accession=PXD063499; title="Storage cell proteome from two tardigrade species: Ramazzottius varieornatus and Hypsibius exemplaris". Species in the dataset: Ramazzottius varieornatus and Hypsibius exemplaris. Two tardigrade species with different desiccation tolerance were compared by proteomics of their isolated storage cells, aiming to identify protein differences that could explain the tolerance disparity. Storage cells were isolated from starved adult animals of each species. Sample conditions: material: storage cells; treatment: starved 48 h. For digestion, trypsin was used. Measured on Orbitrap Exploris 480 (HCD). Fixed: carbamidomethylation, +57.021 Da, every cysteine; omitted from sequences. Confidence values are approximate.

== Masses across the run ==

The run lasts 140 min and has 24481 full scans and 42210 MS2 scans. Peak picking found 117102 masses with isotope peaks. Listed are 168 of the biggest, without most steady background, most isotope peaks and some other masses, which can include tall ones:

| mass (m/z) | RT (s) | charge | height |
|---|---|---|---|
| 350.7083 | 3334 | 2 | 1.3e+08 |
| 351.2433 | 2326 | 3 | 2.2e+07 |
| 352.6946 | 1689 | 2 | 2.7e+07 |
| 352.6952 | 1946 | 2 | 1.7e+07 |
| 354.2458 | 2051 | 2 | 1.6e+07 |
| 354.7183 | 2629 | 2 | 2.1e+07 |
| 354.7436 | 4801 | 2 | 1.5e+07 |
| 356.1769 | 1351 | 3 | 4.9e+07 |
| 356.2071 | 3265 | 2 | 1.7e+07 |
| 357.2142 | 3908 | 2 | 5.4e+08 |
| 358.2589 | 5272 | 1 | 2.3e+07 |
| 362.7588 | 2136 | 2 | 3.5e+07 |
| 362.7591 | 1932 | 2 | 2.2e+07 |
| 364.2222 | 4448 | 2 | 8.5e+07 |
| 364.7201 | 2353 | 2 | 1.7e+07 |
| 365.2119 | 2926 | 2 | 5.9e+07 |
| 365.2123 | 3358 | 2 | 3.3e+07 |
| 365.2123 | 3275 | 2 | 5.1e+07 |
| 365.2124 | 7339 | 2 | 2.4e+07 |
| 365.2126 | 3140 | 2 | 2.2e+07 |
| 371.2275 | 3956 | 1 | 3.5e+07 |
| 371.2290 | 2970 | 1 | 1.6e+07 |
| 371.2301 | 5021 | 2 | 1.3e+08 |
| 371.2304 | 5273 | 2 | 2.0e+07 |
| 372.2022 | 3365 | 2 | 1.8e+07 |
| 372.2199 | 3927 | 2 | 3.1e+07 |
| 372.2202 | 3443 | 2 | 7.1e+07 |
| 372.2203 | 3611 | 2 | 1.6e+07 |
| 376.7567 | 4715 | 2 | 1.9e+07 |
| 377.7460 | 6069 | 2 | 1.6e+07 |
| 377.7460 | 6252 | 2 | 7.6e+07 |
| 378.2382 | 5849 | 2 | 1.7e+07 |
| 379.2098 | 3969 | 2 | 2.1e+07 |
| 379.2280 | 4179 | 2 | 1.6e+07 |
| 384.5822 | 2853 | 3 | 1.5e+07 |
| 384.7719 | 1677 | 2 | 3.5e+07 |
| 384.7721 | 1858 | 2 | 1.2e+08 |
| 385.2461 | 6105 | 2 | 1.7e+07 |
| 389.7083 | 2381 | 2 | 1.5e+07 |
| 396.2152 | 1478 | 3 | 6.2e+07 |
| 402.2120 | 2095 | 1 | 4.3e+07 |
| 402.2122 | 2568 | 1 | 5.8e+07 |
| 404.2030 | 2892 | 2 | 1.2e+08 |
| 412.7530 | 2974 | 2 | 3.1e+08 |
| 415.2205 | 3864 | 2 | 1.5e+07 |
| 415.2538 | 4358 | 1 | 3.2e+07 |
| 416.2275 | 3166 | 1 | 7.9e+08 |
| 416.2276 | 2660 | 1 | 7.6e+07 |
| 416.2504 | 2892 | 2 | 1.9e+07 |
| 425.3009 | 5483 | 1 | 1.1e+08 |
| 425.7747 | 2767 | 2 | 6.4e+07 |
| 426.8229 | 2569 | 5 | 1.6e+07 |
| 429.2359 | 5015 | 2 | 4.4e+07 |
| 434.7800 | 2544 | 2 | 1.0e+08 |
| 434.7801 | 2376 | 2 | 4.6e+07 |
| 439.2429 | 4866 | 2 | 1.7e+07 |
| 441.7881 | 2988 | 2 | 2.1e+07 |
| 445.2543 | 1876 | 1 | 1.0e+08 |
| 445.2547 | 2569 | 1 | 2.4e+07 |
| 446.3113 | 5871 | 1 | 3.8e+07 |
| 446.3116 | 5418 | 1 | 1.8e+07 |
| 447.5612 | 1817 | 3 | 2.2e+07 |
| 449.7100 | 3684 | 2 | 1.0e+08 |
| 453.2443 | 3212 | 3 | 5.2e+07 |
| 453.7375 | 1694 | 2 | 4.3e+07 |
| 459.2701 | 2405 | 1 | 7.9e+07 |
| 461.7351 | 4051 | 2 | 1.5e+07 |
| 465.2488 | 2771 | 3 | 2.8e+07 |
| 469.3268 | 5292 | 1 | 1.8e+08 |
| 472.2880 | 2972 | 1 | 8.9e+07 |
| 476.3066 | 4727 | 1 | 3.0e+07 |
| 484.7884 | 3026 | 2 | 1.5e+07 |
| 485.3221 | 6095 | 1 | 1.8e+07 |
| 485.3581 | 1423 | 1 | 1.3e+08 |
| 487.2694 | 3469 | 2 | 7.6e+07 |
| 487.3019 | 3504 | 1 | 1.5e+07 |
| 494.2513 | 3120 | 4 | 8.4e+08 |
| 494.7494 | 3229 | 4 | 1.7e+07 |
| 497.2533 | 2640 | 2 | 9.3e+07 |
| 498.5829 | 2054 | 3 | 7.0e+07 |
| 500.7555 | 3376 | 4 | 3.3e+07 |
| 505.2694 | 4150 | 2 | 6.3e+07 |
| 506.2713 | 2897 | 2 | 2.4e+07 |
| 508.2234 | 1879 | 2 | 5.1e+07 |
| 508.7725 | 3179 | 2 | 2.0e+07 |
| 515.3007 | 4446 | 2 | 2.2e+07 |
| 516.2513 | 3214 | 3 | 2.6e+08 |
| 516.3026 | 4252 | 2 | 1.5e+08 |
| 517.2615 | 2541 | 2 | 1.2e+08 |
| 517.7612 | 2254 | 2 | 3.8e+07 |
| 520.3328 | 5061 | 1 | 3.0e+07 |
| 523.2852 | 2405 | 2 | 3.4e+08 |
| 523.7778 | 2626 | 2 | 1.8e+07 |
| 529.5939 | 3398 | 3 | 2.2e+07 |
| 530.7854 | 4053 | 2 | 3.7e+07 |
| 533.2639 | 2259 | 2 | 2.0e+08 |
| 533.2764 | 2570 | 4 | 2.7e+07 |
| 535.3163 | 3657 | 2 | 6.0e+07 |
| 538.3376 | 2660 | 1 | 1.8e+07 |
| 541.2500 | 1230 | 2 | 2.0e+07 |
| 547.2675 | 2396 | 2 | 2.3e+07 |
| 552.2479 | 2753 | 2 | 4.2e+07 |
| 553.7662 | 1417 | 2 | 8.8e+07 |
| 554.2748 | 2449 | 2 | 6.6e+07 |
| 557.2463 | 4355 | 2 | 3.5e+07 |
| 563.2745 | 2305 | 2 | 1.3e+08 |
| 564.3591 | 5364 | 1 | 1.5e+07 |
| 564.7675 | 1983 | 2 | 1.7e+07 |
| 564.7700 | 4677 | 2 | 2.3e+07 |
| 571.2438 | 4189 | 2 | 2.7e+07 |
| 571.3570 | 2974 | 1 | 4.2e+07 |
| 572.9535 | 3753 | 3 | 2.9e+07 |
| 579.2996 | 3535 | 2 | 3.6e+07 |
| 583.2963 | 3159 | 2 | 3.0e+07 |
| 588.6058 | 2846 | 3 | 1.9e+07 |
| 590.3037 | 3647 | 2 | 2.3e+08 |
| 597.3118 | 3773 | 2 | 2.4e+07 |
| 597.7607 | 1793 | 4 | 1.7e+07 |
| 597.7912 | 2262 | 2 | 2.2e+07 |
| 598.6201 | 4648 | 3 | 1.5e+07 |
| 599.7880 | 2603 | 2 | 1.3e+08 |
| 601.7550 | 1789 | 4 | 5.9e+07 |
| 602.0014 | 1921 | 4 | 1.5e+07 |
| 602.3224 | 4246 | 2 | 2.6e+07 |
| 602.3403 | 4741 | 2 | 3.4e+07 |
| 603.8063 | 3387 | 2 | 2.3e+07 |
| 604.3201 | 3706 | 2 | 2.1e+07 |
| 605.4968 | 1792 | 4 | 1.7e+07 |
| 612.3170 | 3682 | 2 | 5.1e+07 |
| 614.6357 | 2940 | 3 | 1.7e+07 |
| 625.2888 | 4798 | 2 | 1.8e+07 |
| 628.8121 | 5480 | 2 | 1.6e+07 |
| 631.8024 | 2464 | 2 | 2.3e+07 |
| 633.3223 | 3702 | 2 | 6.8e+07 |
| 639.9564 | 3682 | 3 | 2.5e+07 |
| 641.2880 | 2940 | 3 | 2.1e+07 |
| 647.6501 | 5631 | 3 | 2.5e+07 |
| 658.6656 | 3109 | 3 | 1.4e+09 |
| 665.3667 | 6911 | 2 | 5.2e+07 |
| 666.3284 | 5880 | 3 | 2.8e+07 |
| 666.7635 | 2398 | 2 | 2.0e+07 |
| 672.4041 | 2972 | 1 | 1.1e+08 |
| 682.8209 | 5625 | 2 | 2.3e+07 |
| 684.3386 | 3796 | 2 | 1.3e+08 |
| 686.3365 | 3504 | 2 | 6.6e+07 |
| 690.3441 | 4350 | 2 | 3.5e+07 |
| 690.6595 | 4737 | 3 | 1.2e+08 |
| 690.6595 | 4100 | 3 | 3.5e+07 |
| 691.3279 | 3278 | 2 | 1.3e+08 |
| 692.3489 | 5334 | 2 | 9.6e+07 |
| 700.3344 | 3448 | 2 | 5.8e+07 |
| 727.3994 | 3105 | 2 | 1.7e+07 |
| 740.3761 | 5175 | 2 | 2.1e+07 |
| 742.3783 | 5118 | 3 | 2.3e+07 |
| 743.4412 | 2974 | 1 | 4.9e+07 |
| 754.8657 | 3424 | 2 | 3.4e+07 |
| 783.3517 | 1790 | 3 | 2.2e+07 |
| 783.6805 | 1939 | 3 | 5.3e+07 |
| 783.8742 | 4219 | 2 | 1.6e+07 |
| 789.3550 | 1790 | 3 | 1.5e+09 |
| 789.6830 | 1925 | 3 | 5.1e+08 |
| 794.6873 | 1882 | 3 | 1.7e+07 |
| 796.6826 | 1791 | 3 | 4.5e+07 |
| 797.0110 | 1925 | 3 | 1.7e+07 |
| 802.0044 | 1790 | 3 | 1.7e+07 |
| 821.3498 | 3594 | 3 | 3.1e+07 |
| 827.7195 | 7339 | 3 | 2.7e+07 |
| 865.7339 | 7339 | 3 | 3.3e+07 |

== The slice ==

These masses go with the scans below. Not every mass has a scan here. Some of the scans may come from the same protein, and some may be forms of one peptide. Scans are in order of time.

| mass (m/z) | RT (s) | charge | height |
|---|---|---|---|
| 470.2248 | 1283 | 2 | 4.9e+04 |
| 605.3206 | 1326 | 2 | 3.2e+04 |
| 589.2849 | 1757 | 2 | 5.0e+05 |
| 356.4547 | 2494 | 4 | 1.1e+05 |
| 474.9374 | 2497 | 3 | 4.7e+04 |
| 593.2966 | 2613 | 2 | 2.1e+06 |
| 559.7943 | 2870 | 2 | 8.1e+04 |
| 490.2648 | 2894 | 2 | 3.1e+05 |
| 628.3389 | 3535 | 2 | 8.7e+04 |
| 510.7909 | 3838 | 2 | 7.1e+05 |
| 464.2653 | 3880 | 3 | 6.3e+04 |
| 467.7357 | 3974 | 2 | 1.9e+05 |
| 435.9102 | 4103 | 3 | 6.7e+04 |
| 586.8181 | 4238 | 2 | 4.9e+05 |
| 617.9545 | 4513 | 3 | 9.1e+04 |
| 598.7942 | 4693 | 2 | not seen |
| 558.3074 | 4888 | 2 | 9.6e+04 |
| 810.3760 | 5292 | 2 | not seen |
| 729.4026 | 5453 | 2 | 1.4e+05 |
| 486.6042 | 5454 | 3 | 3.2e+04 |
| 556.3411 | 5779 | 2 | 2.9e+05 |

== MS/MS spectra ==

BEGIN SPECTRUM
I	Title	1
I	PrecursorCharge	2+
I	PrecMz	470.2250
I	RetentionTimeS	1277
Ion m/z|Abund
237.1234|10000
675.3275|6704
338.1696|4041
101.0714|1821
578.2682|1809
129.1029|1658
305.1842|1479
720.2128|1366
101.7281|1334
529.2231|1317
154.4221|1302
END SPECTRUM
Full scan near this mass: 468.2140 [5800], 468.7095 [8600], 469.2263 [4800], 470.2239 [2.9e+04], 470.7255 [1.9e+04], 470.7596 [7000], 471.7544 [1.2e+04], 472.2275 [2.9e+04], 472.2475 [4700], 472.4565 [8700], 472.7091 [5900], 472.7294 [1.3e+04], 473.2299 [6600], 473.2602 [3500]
Assignments: 305.1842 y3; 578.2682 y6; 675.3275 y7; 338.1696 y7²⁺; 129.1029 y1-H2O; 237.1234 a2; 529.2231 internal PTGDAS
Candidates, best first:
#1 TYPTGDASK: 90%

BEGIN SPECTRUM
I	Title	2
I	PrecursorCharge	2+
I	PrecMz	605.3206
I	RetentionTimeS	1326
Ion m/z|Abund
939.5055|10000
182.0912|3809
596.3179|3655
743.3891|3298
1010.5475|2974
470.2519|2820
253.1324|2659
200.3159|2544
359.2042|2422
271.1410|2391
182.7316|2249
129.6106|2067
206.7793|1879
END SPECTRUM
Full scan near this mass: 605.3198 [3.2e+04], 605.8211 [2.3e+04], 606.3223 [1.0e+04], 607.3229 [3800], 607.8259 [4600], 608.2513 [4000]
Assignments: 359.2042 y3; 743.3891 y6; 939.5055 y8; 470.2519 y8²⁺; 1010.5475 y9; 271.1410 b3; 182.0912 b2-H2O; 253.1324 b3-H2O; 596.3179 p-H2O²⁺
Candidates, best first:
#1 QAAPVQQQPSR: 90%

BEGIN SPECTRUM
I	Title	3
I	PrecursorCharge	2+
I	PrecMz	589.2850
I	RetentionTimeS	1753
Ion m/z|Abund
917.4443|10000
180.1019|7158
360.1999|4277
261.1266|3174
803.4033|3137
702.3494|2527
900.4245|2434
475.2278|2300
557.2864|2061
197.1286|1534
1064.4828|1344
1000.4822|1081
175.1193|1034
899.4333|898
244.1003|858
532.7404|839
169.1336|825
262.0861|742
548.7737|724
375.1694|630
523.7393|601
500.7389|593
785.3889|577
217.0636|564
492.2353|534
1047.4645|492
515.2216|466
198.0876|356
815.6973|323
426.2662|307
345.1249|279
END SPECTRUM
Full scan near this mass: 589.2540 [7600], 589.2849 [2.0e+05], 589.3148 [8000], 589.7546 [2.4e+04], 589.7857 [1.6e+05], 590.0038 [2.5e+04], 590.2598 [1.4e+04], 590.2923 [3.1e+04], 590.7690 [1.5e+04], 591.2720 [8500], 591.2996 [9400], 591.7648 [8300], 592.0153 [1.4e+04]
Assignments: 175.1193 y1; 360.1999 y3; 475.2278 y4; 702.3494 y6; 803.4033 y7; 917.4443 y8; 1064.4828 y9; 532.7404 y9²⁺; 261.1266 b2; 375.1694 b3; 785.3889 y7-H2O; 899.4333 y8-H2O; 900.4245 y8-NH3; 1000.4822 y9-CH4SO; 1047.4645 y9-NH3; 523.7393 y9-H2O²⁺; 197.1286 b2-CH4SO; 557.2864 p-CH4SO²⁺; 262.0861 internal M(ox)N
Candidates, best first:
#1 IM(ox)NTNIDGQR: 99%

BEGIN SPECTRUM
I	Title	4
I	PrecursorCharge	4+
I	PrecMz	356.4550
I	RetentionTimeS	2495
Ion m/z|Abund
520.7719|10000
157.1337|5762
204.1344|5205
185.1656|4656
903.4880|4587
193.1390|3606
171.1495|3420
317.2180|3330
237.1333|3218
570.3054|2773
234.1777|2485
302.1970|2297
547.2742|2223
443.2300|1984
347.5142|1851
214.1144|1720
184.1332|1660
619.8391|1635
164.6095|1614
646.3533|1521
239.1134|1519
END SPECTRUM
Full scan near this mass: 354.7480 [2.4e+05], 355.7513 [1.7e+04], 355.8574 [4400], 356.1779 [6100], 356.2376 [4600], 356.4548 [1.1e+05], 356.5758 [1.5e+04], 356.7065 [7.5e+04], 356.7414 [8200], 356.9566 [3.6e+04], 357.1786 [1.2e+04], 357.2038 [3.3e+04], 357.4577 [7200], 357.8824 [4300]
Assignments: 204.1344 y2; 317.2180 y3; 547.2742 y5; 903.4880 y8; 520.7719 y9²⁺; 347.5142 y9³⁺; 570.3054 y10²⁺; 619.8391 y11²⁺; 157.1337 a2; 237.1333 internal VH
Candidates, best first:
#1 ALVVHEKVDDLGK: 99%

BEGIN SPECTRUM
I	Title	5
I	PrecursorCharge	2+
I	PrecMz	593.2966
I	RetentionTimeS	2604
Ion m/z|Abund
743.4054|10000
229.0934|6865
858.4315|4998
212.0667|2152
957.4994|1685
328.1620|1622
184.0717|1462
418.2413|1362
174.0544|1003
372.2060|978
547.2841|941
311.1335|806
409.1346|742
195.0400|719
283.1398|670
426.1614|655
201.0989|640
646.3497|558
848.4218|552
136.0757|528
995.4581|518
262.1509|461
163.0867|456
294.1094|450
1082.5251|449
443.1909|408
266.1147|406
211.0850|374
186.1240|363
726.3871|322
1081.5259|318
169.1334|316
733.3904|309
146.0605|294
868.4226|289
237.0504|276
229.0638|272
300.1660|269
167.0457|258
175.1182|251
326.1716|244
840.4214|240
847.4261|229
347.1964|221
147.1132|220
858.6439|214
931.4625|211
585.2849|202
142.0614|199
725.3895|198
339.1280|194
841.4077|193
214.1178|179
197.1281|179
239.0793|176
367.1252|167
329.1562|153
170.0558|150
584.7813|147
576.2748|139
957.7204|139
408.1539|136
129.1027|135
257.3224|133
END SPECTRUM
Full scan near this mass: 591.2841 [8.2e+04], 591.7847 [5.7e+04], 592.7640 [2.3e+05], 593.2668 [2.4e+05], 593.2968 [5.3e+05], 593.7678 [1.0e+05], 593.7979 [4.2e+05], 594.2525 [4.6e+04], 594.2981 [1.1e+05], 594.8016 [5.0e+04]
Assignments: 175.1182 y1; 262.1509 y2; 418.2413 y4; 547.2841 y5; 646.3497 y6; 743.4054 y7; 372.2060 y7²⁺; 858.4315 y8; 957.4994 y9; 229.0934 b2; 328.1620 b3; 443.1909 b4; 725.3895 y7-H2O; 840.4214 y8-H2O; 841.4077 y8-NH3; 211.0850 b2-H2O; 212.0667 b2-NH3; 311.1335 b3-NH3; 426.1614 b4-NH3; 201.0989 a2; 300.1660 a3; 584.7813 p-NH3²⁺; 169.1334 internal PV-CO; 186.1240 internal NV-CO; 197.1281 internal PV; 214.1178 internal NV; 326.1716 internal PVE; 585.2849 p-NH3²⁺ iso1
Candidates, best first:
#1 NNVDPVEGVSR: 99%

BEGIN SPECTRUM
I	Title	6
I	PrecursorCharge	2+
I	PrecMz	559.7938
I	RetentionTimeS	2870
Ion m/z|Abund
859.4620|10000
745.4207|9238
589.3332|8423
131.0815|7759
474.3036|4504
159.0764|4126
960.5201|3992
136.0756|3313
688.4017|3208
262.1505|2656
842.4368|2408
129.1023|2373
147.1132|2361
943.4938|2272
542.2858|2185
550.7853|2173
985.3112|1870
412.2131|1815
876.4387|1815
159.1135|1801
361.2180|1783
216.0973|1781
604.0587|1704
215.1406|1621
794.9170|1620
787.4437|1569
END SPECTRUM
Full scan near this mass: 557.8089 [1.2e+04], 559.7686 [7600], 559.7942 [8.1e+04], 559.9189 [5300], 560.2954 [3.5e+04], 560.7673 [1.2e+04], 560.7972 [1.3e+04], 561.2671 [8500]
Assignments: 262.1505 y2; 361.2180 y3; 474.3036 y4; 589.3332 y5; 688.4017 y6; 745.4207 y7; 859.4620 y8; 960.5201 y9; 159.0764 b2; 842.4368 y8-NH3; 943.4938 y9-NH3; 131.0815 a2; 550.7853 p-H2O²⁺; 216.0973 internal TN
Candidates, best first:
#1 SATNGVDLVSR: 99%

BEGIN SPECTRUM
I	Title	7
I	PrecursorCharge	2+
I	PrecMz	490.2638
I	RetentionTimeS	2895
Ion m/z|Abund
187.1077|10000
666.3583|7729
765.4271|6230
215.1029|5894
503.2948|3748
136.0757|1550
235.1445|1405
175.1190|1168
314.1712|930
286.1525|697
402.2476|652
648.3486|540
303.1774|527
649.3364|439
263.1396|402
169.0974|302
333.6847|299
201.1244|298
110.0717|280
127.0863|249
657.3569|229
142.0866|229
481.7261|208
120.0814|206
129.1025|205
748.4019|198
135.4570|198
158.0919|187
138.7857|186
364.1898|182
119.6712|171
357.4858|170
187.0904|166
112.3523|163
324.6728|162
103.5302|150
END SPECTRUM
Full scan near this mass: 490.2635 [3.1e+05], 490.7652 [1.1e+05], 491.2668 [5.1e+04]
Assignments: 175.1190 y1; 303.1774 y2; 402.2476 y3; 503.2948 y4; 666.3583 y5; 333.6847 y5²⁺; 765.4271 y6; 215.1029 b2; 314.1712 b3; 158.0919 y1-NH3; 286.1525 y2-NH3; 648.3486 y5-H2O; 649.3364 y5-NH3; 324.6728 y5-H2O²⁺; 748.4019 y6-NH3; 187.1077 a2; 201.1244 internal TV; 235.1445 internal VY-CO; 263.1396 internal VY; 364.1898 internal VYT; 136.0757 imm(Y)
Candidates, best first:
#1 DVVYTVQR: 99%

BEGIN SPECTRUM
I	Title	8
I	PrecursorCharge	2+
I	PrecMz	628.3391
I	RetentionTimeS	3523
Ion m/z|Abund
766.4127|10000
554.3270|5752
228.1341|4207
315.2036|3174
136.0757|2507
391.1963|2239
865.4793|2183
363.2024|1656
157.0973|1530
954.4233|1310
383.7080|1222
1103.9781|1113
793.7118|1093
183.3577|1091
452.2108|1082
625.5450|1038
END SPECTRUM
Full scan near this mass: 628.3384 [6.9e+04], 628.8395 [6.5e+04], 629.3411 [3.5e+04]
Assignments: 315.2036 y3; 554.3270 y6; 766.4127 y8; 383.7080 y8²⁺; 865.4793 y9; 157.0973 b2; 228.1341 b3; 391.1963 b4; 363.2024 a4; 452.2108 internal PDPAA; 136.0757 imm(Y)
Candidates, best first:
#1 GVAYVPDPAAPAK: 99%

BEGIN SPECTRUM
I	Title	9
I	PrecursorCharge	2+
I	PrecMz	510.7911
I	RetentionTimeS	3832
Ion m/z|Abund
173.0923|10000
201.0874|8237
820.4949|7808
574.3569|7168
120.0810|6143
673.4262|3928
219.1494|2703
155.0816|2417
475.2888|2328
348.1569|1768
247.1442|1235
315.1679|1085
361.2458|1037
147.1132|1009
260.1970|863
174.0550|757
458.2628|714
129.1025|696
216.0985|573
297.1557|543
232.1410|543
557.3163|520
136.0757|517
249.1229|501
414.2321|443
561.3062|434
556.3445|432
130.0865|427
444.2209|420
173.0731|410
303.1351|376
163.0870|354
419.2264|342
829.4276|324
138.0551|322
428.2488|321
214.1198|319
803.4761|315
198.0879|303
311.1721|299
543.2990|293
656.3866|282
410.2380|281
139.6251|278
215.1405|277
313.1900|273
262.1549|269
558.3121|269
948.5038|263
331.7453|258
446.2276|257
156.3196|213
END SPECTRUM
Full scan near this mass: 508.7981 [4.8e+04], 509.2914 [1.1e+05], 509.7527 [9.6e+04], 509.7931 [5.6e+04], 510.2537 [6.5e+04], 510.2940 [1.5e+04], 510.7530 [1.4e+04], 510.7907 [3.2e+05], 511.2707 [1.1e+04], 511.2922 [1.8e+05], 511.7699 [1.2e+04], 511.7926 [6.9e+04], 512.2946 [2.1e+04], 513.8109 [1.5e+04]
Assignments: 147.1132 y1; 260.1970 y2; 361.2458 y3; 475.2888 y4; 574.3569 y5; 673.4262 y6; 820.4949 y7; 201.0874 b2; 348.1569 b3; 129.1025 y1-H2O; 130.0865 y1-NH3; 458.2628 y4-NH3; 556.3445 y5-H2O; 803.4761 y7-NH3; 173.0923 a2; 198.0879 internal NT-H2O; 214.1198 internal VN; 215.1405 internal TL; 216.0985 internal NT; 219.1494 internal FV-CO; 247.1442 internal FV; 297.1557 internal VNT-H2O; 313.1900 internal VVN; 315.1679 internal VNT; 428.2488 internal VNTL; 120.0810 imm(F)
Candidates, best first:
#1 AEFVVNTLK: 99%

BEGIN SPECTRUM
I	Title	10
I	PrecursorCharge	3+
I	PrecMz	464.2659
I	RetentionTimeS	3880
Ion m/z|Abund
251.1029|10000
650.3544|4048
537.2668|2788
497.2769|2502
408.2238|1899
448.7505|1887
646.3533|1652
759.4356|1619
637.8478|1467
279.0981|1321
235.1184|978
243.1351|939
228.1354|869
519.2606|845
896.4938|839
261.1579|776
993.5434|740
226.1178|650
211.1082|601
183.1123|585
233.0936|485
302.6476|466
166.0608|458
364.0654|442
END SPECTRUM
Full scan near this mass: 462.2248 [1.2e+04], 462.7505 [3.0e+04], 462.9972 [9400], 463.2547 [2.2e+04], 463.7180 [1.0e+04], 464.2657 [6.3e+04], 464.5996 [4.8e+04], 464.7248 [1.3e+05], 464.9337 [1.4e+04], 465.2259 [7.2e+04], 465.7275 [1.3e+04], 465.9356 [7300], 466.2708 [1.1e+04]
Assignments: 646.3533 y6; 759.4356 y7; 896.4938 y8; 448.7505 y8²⁺; 993.5434 y9; 497.2769 y9²⁺; 228.1354 b2; 637.8478 y12-NH3²⁺; 211.1082 b2-NH3
Candidates, best first:
#1 VQVAPHIDVSGIR: 90%

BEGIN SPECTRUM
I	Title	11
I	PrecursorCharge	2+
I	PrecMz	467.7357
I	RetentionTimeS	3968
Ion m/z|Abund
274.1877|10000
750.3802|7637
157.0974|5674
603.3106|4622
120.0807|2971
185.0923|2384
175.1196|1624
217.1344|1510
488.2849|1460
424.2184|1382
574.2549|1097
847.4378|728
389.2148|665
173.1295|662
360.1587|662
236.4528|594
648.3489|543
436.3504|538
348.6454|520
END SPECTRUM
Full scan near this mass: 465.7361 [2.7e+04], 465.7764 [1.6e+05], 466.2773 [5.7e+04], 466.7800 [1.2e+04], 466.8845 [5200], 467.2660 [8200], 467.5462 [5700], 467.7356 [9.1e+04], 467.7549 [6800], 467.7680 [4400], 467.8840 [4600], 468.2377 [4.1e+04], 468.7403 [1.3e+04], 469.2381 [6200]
Assignments: 175.1196 y1; 274.1877 y2; 389.2148 y3; 488.2849 y4; 603.3106 y5; 750.3802 y6; 847.4378 y7; 424.2184 y7²⁺; 185.0923 b2; 157.0974 a2; 360.1587 internal PFD; 574.2549 internal PFDVD; 120.0807 imm(F)
Candidates, best first:
#1 SPFDVDVR: 99%

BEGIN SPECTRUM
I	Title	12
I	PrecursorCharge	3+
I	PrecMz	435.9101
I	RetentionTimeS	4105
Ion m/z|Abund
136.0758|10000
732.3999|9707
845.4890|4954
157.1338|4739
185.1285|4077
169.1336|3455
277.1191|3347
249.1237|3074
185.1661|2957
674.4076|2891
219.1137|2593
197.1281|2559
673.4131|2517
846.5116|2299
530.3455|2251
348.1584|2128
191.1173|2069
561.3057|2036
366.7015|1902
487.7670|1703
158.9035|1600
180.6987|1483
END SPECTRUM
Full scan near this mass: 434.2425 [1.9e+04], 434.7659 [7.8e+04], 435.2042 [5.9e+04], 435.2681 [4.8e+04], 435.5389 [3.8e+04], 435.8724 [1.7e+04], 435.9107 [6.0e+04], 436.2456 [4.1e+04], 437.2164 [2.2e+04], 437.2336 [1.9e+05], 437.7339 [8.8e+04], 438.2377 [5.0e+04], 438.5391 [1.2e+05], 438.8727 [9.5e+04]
Assignments: 530.3455 y4; 732.3999 y6; 366.7015 y6²⁺; 845.4890 y7; 487.7670 y8²⁺; 561.3057 y9²⁺; 185.1285 b2; 157.1338 a2; 191.1173 internal AF-CO; 219.1137 internal AF; 249.1237 internal FE-CO; 277.1191 internal FE; 348.1584 internal AFE
Candidates, best first:
#1 IAFEISDINKR: 99%

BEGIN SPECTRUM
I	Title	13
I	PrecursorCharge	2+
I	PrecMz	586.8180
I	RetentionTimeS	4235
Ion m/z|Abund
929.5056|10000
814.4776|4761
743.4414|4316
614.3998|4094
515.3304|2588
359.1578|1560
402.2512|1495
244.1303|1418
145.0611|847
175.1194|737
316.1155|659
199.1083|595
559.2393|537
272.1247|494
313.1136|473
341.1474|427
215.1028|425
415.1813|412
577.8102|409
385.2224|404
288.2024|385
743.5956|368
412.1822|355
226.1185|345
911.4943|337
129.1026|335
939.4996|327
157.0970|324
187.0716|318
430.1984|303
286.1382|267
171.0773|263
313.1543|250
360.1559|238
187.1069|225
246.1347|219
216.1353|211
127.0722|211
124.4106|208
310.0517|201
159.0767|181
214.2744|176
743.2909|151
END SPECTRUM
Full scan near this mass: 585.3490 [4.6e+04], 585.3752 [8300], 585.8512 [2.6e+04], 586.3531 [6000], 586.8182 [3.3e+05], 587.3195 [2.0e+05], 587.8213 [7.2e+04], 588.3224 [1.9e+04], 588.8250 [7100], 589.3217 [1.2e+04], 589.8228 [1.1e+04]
Assignments: 175.1194 y1; 288.2024 y2; 402.2512 y3; 515.3304 y4; 614.3998 y5; 743.4414 y6; 814.4776 y7; 929.5056 y8; 145.0611 b2; 244.1303 b3; 359.1578 b4; 430.1984 b5; 559.2393 b6; 385.2224 y3-NH3; 911.4943 y8-H2O; 226.1185 b3-H2O; 341.1474 b4-H2O; 412.1822 b5-H2O; 216.1353 a3; 577.8102 p-H2O²⁺; 129.1026 internal GV-CO; 157.0970 internal GV; 159.0767 internal DA-CO; 187.0716 internal DA; 187.1069 internal VD-CO; 215.1028 internal VD; 272.1247 internal GVD; 286.1382 internal VDA; 316.1155 internal DAE; 415.1813 internal VDAE
Candidates, best first:
#1 SGVDAEVINLR: 99%

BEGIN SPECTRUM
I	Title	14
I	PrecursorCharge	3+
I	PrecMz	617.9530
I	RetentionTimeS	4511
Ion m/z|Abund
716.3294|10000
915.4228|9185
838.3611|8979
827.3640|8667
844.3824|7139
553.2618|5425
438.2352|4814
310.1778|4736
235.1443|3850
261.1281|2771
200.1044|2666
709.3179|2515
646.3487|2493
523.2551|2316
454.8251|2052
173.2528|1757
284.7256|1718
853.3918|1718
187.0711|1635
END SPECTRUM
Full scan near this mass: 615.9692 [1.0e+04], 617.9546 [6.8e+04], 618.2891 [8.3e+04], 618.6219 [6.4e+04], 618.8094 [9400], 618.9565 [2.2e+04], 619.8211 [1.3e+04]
Assignments: 310.1778 y2; 438.2352 y4; 553.2618 y5; 716.3294 y6; 844.3824 y7; 915.4228 y8; 523.2551 b4; 709.3179 b6; 838.3611 b7; 827.3640 y7-NH3; 235.1443 a2; 187.0711 internal GE; 200.1044 internal AQ; 261.1281 internal LM(ox)
Candidates, best first:
#1 VYLM(ox)GEEVAQYDGAYK: 99%

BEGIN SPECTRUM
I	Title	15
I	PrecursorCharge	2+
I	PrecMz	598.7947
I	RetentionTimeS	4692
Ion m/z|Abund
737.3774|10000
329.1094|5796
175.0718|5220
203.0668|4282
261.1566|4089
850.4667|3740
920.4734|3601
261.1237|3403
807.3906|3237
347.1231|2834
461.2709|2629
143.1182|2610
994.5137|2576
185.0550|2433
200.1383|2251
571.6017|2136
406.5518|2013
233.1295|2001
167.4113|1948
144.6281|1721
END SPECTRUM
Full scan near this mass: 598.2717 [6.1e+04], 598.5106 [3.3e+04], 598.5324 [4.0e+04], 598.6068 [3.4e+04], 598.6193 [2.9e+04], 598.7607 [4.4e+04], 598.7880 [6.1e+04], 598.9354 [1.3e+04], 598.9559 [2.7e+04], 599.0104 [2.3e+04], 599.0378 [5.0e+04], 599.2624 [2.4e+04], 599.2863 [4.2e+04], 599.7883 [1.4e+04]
Assignments: 261.1566 y2; 461.2709 y4; 737.3774 y6; 850.4667 y7; 994.5137 y9; 203.0668 b2; 347.1231 b4; 920.4734 y8-NH3; 185.0550 b2-H2O; 329.1094 b4-H2O; 175.0718 a2
Candidates, best first:
#1 DSGSIFESINK: 99%

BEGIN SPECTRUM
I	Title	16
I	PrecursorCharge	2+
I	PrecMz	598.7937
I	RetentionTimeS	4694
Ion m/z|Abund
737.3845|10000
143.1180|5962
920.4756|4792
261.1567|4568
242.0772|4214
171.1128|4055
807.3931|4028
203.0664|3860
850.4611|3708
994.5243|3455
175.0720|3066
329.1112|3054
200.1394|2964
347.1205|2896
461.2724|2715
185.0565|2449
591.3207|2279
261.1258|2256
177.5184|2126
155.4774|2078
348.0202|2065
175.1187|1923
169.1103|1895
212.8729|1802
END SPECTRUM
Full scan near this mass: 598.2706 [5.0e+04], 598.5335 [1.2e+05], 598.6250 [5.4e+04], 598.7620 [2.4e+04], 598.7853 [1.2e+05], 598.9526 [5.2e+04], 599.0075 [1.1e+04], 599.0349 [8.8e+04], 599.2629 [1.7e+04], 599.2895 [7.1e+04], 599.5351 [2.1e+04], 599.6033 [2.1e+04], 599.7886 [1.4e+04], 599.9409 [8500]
The same precursor as scan 15 and at about the same time. The peaks in common include that scan's b2, b4, y2, y4, y6, y7 and y9.
Assignments: 261.1567 y2; 461.2724 y4; 737.3845 y6; 850.4611 y7; 994.5243 y9; 203.0664 b2; 347.1205 b4; 920.4756 y8-NH3; 185.0565 b2-H2O; 242.0772 b3-H2O; 329.1112 b4-H2O; 175.0720 a2
Candidates, best first:
#1 DSGSIFESINK: 99%

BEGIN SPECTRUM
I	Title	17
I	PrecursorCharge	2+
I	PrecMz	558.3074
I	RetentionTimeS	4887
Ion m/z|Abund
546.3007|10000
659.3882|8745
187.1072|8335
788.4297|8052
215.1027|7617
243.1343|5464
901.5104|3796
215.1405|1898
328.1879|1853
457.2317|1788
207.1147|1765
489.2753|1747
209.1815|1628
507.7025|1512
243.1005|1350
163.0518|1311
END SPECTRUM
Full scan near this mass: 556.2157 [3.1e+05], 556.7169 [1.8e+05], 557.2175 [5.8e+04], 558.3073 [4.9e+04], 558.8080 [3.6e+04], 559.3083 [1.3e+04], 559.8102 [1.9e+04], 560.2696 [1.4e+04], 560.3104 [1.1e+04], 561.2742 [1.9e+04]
Assignments: 489.2753 y5; 546.3007 y6; 659.3882 y7; 788.4297 y8; 901.5104 y9; 215.1027 b2; 328.1879 b3; 457.2317 b4; 187.1072 a2; 215.1405 internal LE-CO; 243.1343 internal LE
Candidates, best first:
#1 DVLEIGSGIGR: 99%

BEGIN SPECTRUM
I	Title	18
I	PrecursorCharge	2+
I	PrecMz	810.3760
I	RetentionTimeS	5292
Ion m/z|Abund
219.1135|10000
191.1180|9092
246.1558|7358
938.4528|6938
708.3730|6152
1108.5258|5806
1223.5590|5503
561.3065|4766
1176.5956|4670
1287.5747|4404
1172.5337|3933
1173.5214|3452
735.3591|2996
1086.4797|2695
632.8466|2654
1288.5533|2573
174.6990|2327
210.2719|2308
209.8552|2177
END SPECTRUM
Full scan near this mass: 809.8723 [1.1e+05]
Assignments: 246.1558 y2; 561.3065 y5; 708.3730 y6; 938.4528 y8; 1172.5337 y10; 1287.5747 y11; 219.1135 b2; 1223.5590 y11-CH4SO; 191.1180 a2
Candidates, best first:
#1 AFLDSM(ox)TEFTVDAR via the M+1 peak: 99%

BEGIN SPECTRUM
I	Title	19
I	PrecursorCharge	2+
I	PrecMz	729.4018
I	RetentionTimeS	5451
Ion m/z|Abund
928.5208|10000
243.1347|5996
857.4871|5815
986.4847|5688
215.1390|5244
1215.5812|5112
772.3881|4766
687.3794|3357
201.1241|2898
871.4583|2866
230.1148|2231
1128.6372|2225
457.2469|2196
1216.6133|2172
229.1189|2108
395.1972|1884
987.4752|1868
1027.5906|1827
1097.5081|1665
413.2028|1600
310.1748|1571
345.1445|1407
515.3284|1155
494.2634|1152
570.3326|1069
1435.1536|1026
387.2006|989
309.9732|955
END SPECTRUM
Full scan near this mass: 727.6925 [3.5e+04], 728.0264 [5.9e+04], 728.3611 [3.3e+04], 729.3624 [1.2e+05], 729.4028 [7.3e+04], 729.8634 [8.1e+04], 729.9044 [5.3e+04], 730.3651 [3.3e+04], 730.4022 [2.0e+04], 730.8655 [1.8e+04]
Assignments: 515.3284 y5; 687.3794 y7; 857.4871 y9; 928.5208 y10; 1027.5906 y11; 1128.6372 y12; 229.1189 b2; 413.2028 b4-H2O; 201.1241 a2
Candidates, best first:
#1 EVTTVAGIGDVLGAR: 99%
Another precursor seems to contribute: IETQDVSDLFYK (2+), giving 243.1347 b2; 310.1748 y2; 457.2469 y3; 570.3326 y4; 772.3881 y6; 871.4583 y7; 986.4847 y8

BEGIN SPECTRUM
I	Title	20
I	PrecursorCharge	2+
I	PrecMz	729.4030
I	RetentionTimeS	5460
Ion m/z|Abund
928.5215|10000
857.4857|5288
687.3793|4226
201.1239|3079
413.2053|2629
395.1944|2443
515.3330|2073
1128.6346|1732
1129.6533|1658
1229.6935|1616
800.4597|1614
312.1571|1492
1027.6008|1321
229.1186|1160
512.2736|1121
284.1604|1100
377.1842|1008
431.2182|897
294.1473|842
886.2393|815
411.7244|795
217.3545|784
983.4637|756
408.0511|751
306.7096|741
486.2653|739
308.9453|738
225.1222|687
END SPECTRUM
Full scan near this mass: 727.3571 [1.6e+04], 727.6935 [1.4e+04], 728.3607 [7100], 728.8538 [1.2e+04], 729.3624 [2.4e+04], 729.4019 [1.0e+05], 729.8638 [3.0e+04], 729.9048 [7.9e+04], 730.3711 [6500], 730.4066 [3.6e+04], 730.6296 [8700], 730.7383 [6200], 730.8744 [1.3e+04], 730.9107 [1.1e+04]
Same precursor as scan 19 and at about the same time. Recurring here: that scan's b2, y5, y7, y9, y10, y11 and y12.
Assignments: 515.3330 y5; 687.3793 y7; 800.4597 y8; 857.4857 y9; 928.5215 y10; 1027.6008 y11; 1128.6346 y12; 1229.6935 y13; 229.1186 b2; 431.2182 b4; 312.1571 b3-H2O; 413.2053 b4-H2O; 512.2736 b5-H2O; 201.1239 a2
Candidates, best first:
#1 EVTTVAGIGDVLGAR: 99%

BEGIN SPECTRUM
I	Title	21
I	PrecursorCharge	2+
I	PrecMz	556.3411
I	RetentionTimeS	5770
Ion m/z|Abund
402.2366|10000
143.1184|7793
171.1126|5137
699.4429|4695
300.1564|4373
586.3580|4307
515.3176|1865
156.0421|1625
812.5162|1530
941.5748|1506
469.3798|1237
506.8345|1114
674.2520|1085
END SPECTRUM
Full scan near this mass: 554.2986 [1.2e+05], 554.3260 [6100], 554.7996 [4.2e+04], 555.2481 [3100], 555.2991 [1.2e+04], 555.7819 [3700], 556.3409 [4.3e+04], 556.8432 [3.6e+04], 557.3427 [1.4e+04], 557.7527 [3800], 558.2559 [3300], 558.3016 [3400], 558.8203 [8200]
Assignments: 402.2366 y4; 515.3176 y5; 586.3580 y6; 699.4429 y7; 812.5162 y8; 941.5748 y9; 171.1126 b2; 300.1564 b3; 143.1184 a2
Candidates, best first:
#1 GLELLALPGTK: 99%

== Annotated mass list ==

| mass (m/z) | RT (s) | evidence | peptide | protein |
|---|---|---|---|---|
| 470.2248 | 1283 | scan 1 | TYPTGDASK | Calponin-homology (CH) domain-containing protein (A0A1D1UVH0) |
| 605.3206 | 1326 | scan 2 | QAAPVQQQPSR | Dihydrolipoyllysine-residue succinyltransferase component of 2-oxoglutarate dehydrogenase complex, mitochondrial (A0A1W0W9P6) |
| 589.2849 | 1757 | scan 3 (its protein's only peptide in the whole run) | IM(ox)NTNIDGQR | Small ribosomal subunit protein uS13 (A0A1W0WYQ6) (rests on one peptide) |
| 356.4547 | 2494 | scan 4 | ALVVHEKVDDLGK | Superoxide dismutase [Cu-Zn] (A0A1W0XCF3) |
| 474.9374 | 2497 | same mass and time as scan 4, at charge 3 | ALVVHEKVDDLGK | Superoxide dismutase [Cu-Zn] (A0A1W0XCF3) |
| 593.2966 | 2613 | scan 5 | NNVDPVEGVSR | Apolipoprotein D (A0A1W0WWR4) |
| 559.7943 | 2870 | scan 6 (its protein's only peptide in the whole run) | SATNGVDLVSR | Synaptophysin (A0A1W0X9P8) (rests on one peptide) |
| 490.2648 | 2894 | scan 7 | DVVYTVQR | Pyruvate dehydrogenase E1 component subunit beta (A0A1W0X9L4) |
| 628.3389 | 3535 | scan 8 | GVAYVPDPAAPAK | Apolipoprotein D (A0A1W0WWR4) |
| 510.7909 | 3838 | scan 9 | AEFVVNTLK | Calponin-homology (CH) domain-containing protein (A0A1D1UVH0) |
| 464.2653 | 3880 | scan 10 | VQVAPHIDVSGIR | Calponin-homology (CH) domain-containing protein (A0A1D1UVH0) |
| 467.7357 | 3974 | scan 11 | SPFDVDVR | Calponin-homology (CH) domain-containing protein (A0A1D1UVH0) |
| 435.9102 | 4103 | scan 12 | IAFEISDINKR | phosphoethanolamine N-methyltransferase (A0A1W0X261) |
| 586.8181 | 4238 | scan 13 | SGVDAEVINLR | Pyruvate dehydrogenase E1 component subunit beta (A0A1W0X9L4) |
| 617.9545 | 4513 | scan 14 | VYLM(ox)GEEVAQYDGAYK | Pyruvate dehydrogenase E1 component subunit beta (A0A1W0X9L4) |
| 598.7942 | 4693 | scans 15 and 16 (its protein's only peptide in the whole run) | DSGSIFESINK | Testis-expressed sequence 264 protein (A0A1W0X6N2) (rests on one peptide) |
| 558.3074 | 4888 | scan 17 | DVLEIGSGIGR | phosphoethanolamine N-methyltransferase (A0A1W0X261) |
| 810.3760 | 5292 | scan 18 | AFLDSM(ox)TEFTVDAR via the M+1 peak | Calponin-homology (CH) domain-containing protein (A0A1D1UVH0) |
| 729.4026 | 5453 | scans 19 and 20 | EVTTVAGIGDVLGAR | Barrier-to-autointegration factor-like protein (A0A1W0XCC1) |
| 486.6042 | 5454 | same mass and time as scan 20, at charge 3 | EVTTVAGIGDVLGAR | Barrier-to-autointegration factor-like protein (A0A1W0XCC1) |
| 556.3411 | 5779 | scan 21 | GLELLALPGTK | Pyruvate dehydrogenase E1 component subunit beta (A0A1W0X9L4) |

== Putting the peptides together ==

- Scans 1, 9, 10, 11 and 18: 5 peptides of Calponin-homology (CH) domain-containing protein (RvY_05566-1, A0A1D1UVH0, Ramazzottius varieornatus). These scans cover residues 405-412, 893-905, 913-926, 1281-1289 and 2067-2075 of its 2276 residues.
- Scans 5 and 8: 2 peptides of Apolipoprotein D (BV898_06399, A0A1W0WWR4). These scans cover residues 98-110 and 178-188 of its 202 residues.
- Scans 7, 13, 14 and 21: 4 peptides of Pyruvate dehydrogenase E1 component subunit beta (BV898_01769, A0A1W0X9L4). These scans cover residues 55-70, 261-271 and 339-357 of its 367 residues.
- Scans 12 and 17: 2 peptides of phosphoethanolamine N-methyltransferase (BV898_04647, A0A1W0X261). These scans cover residues 71-81 and 367-377 of its 529 residues.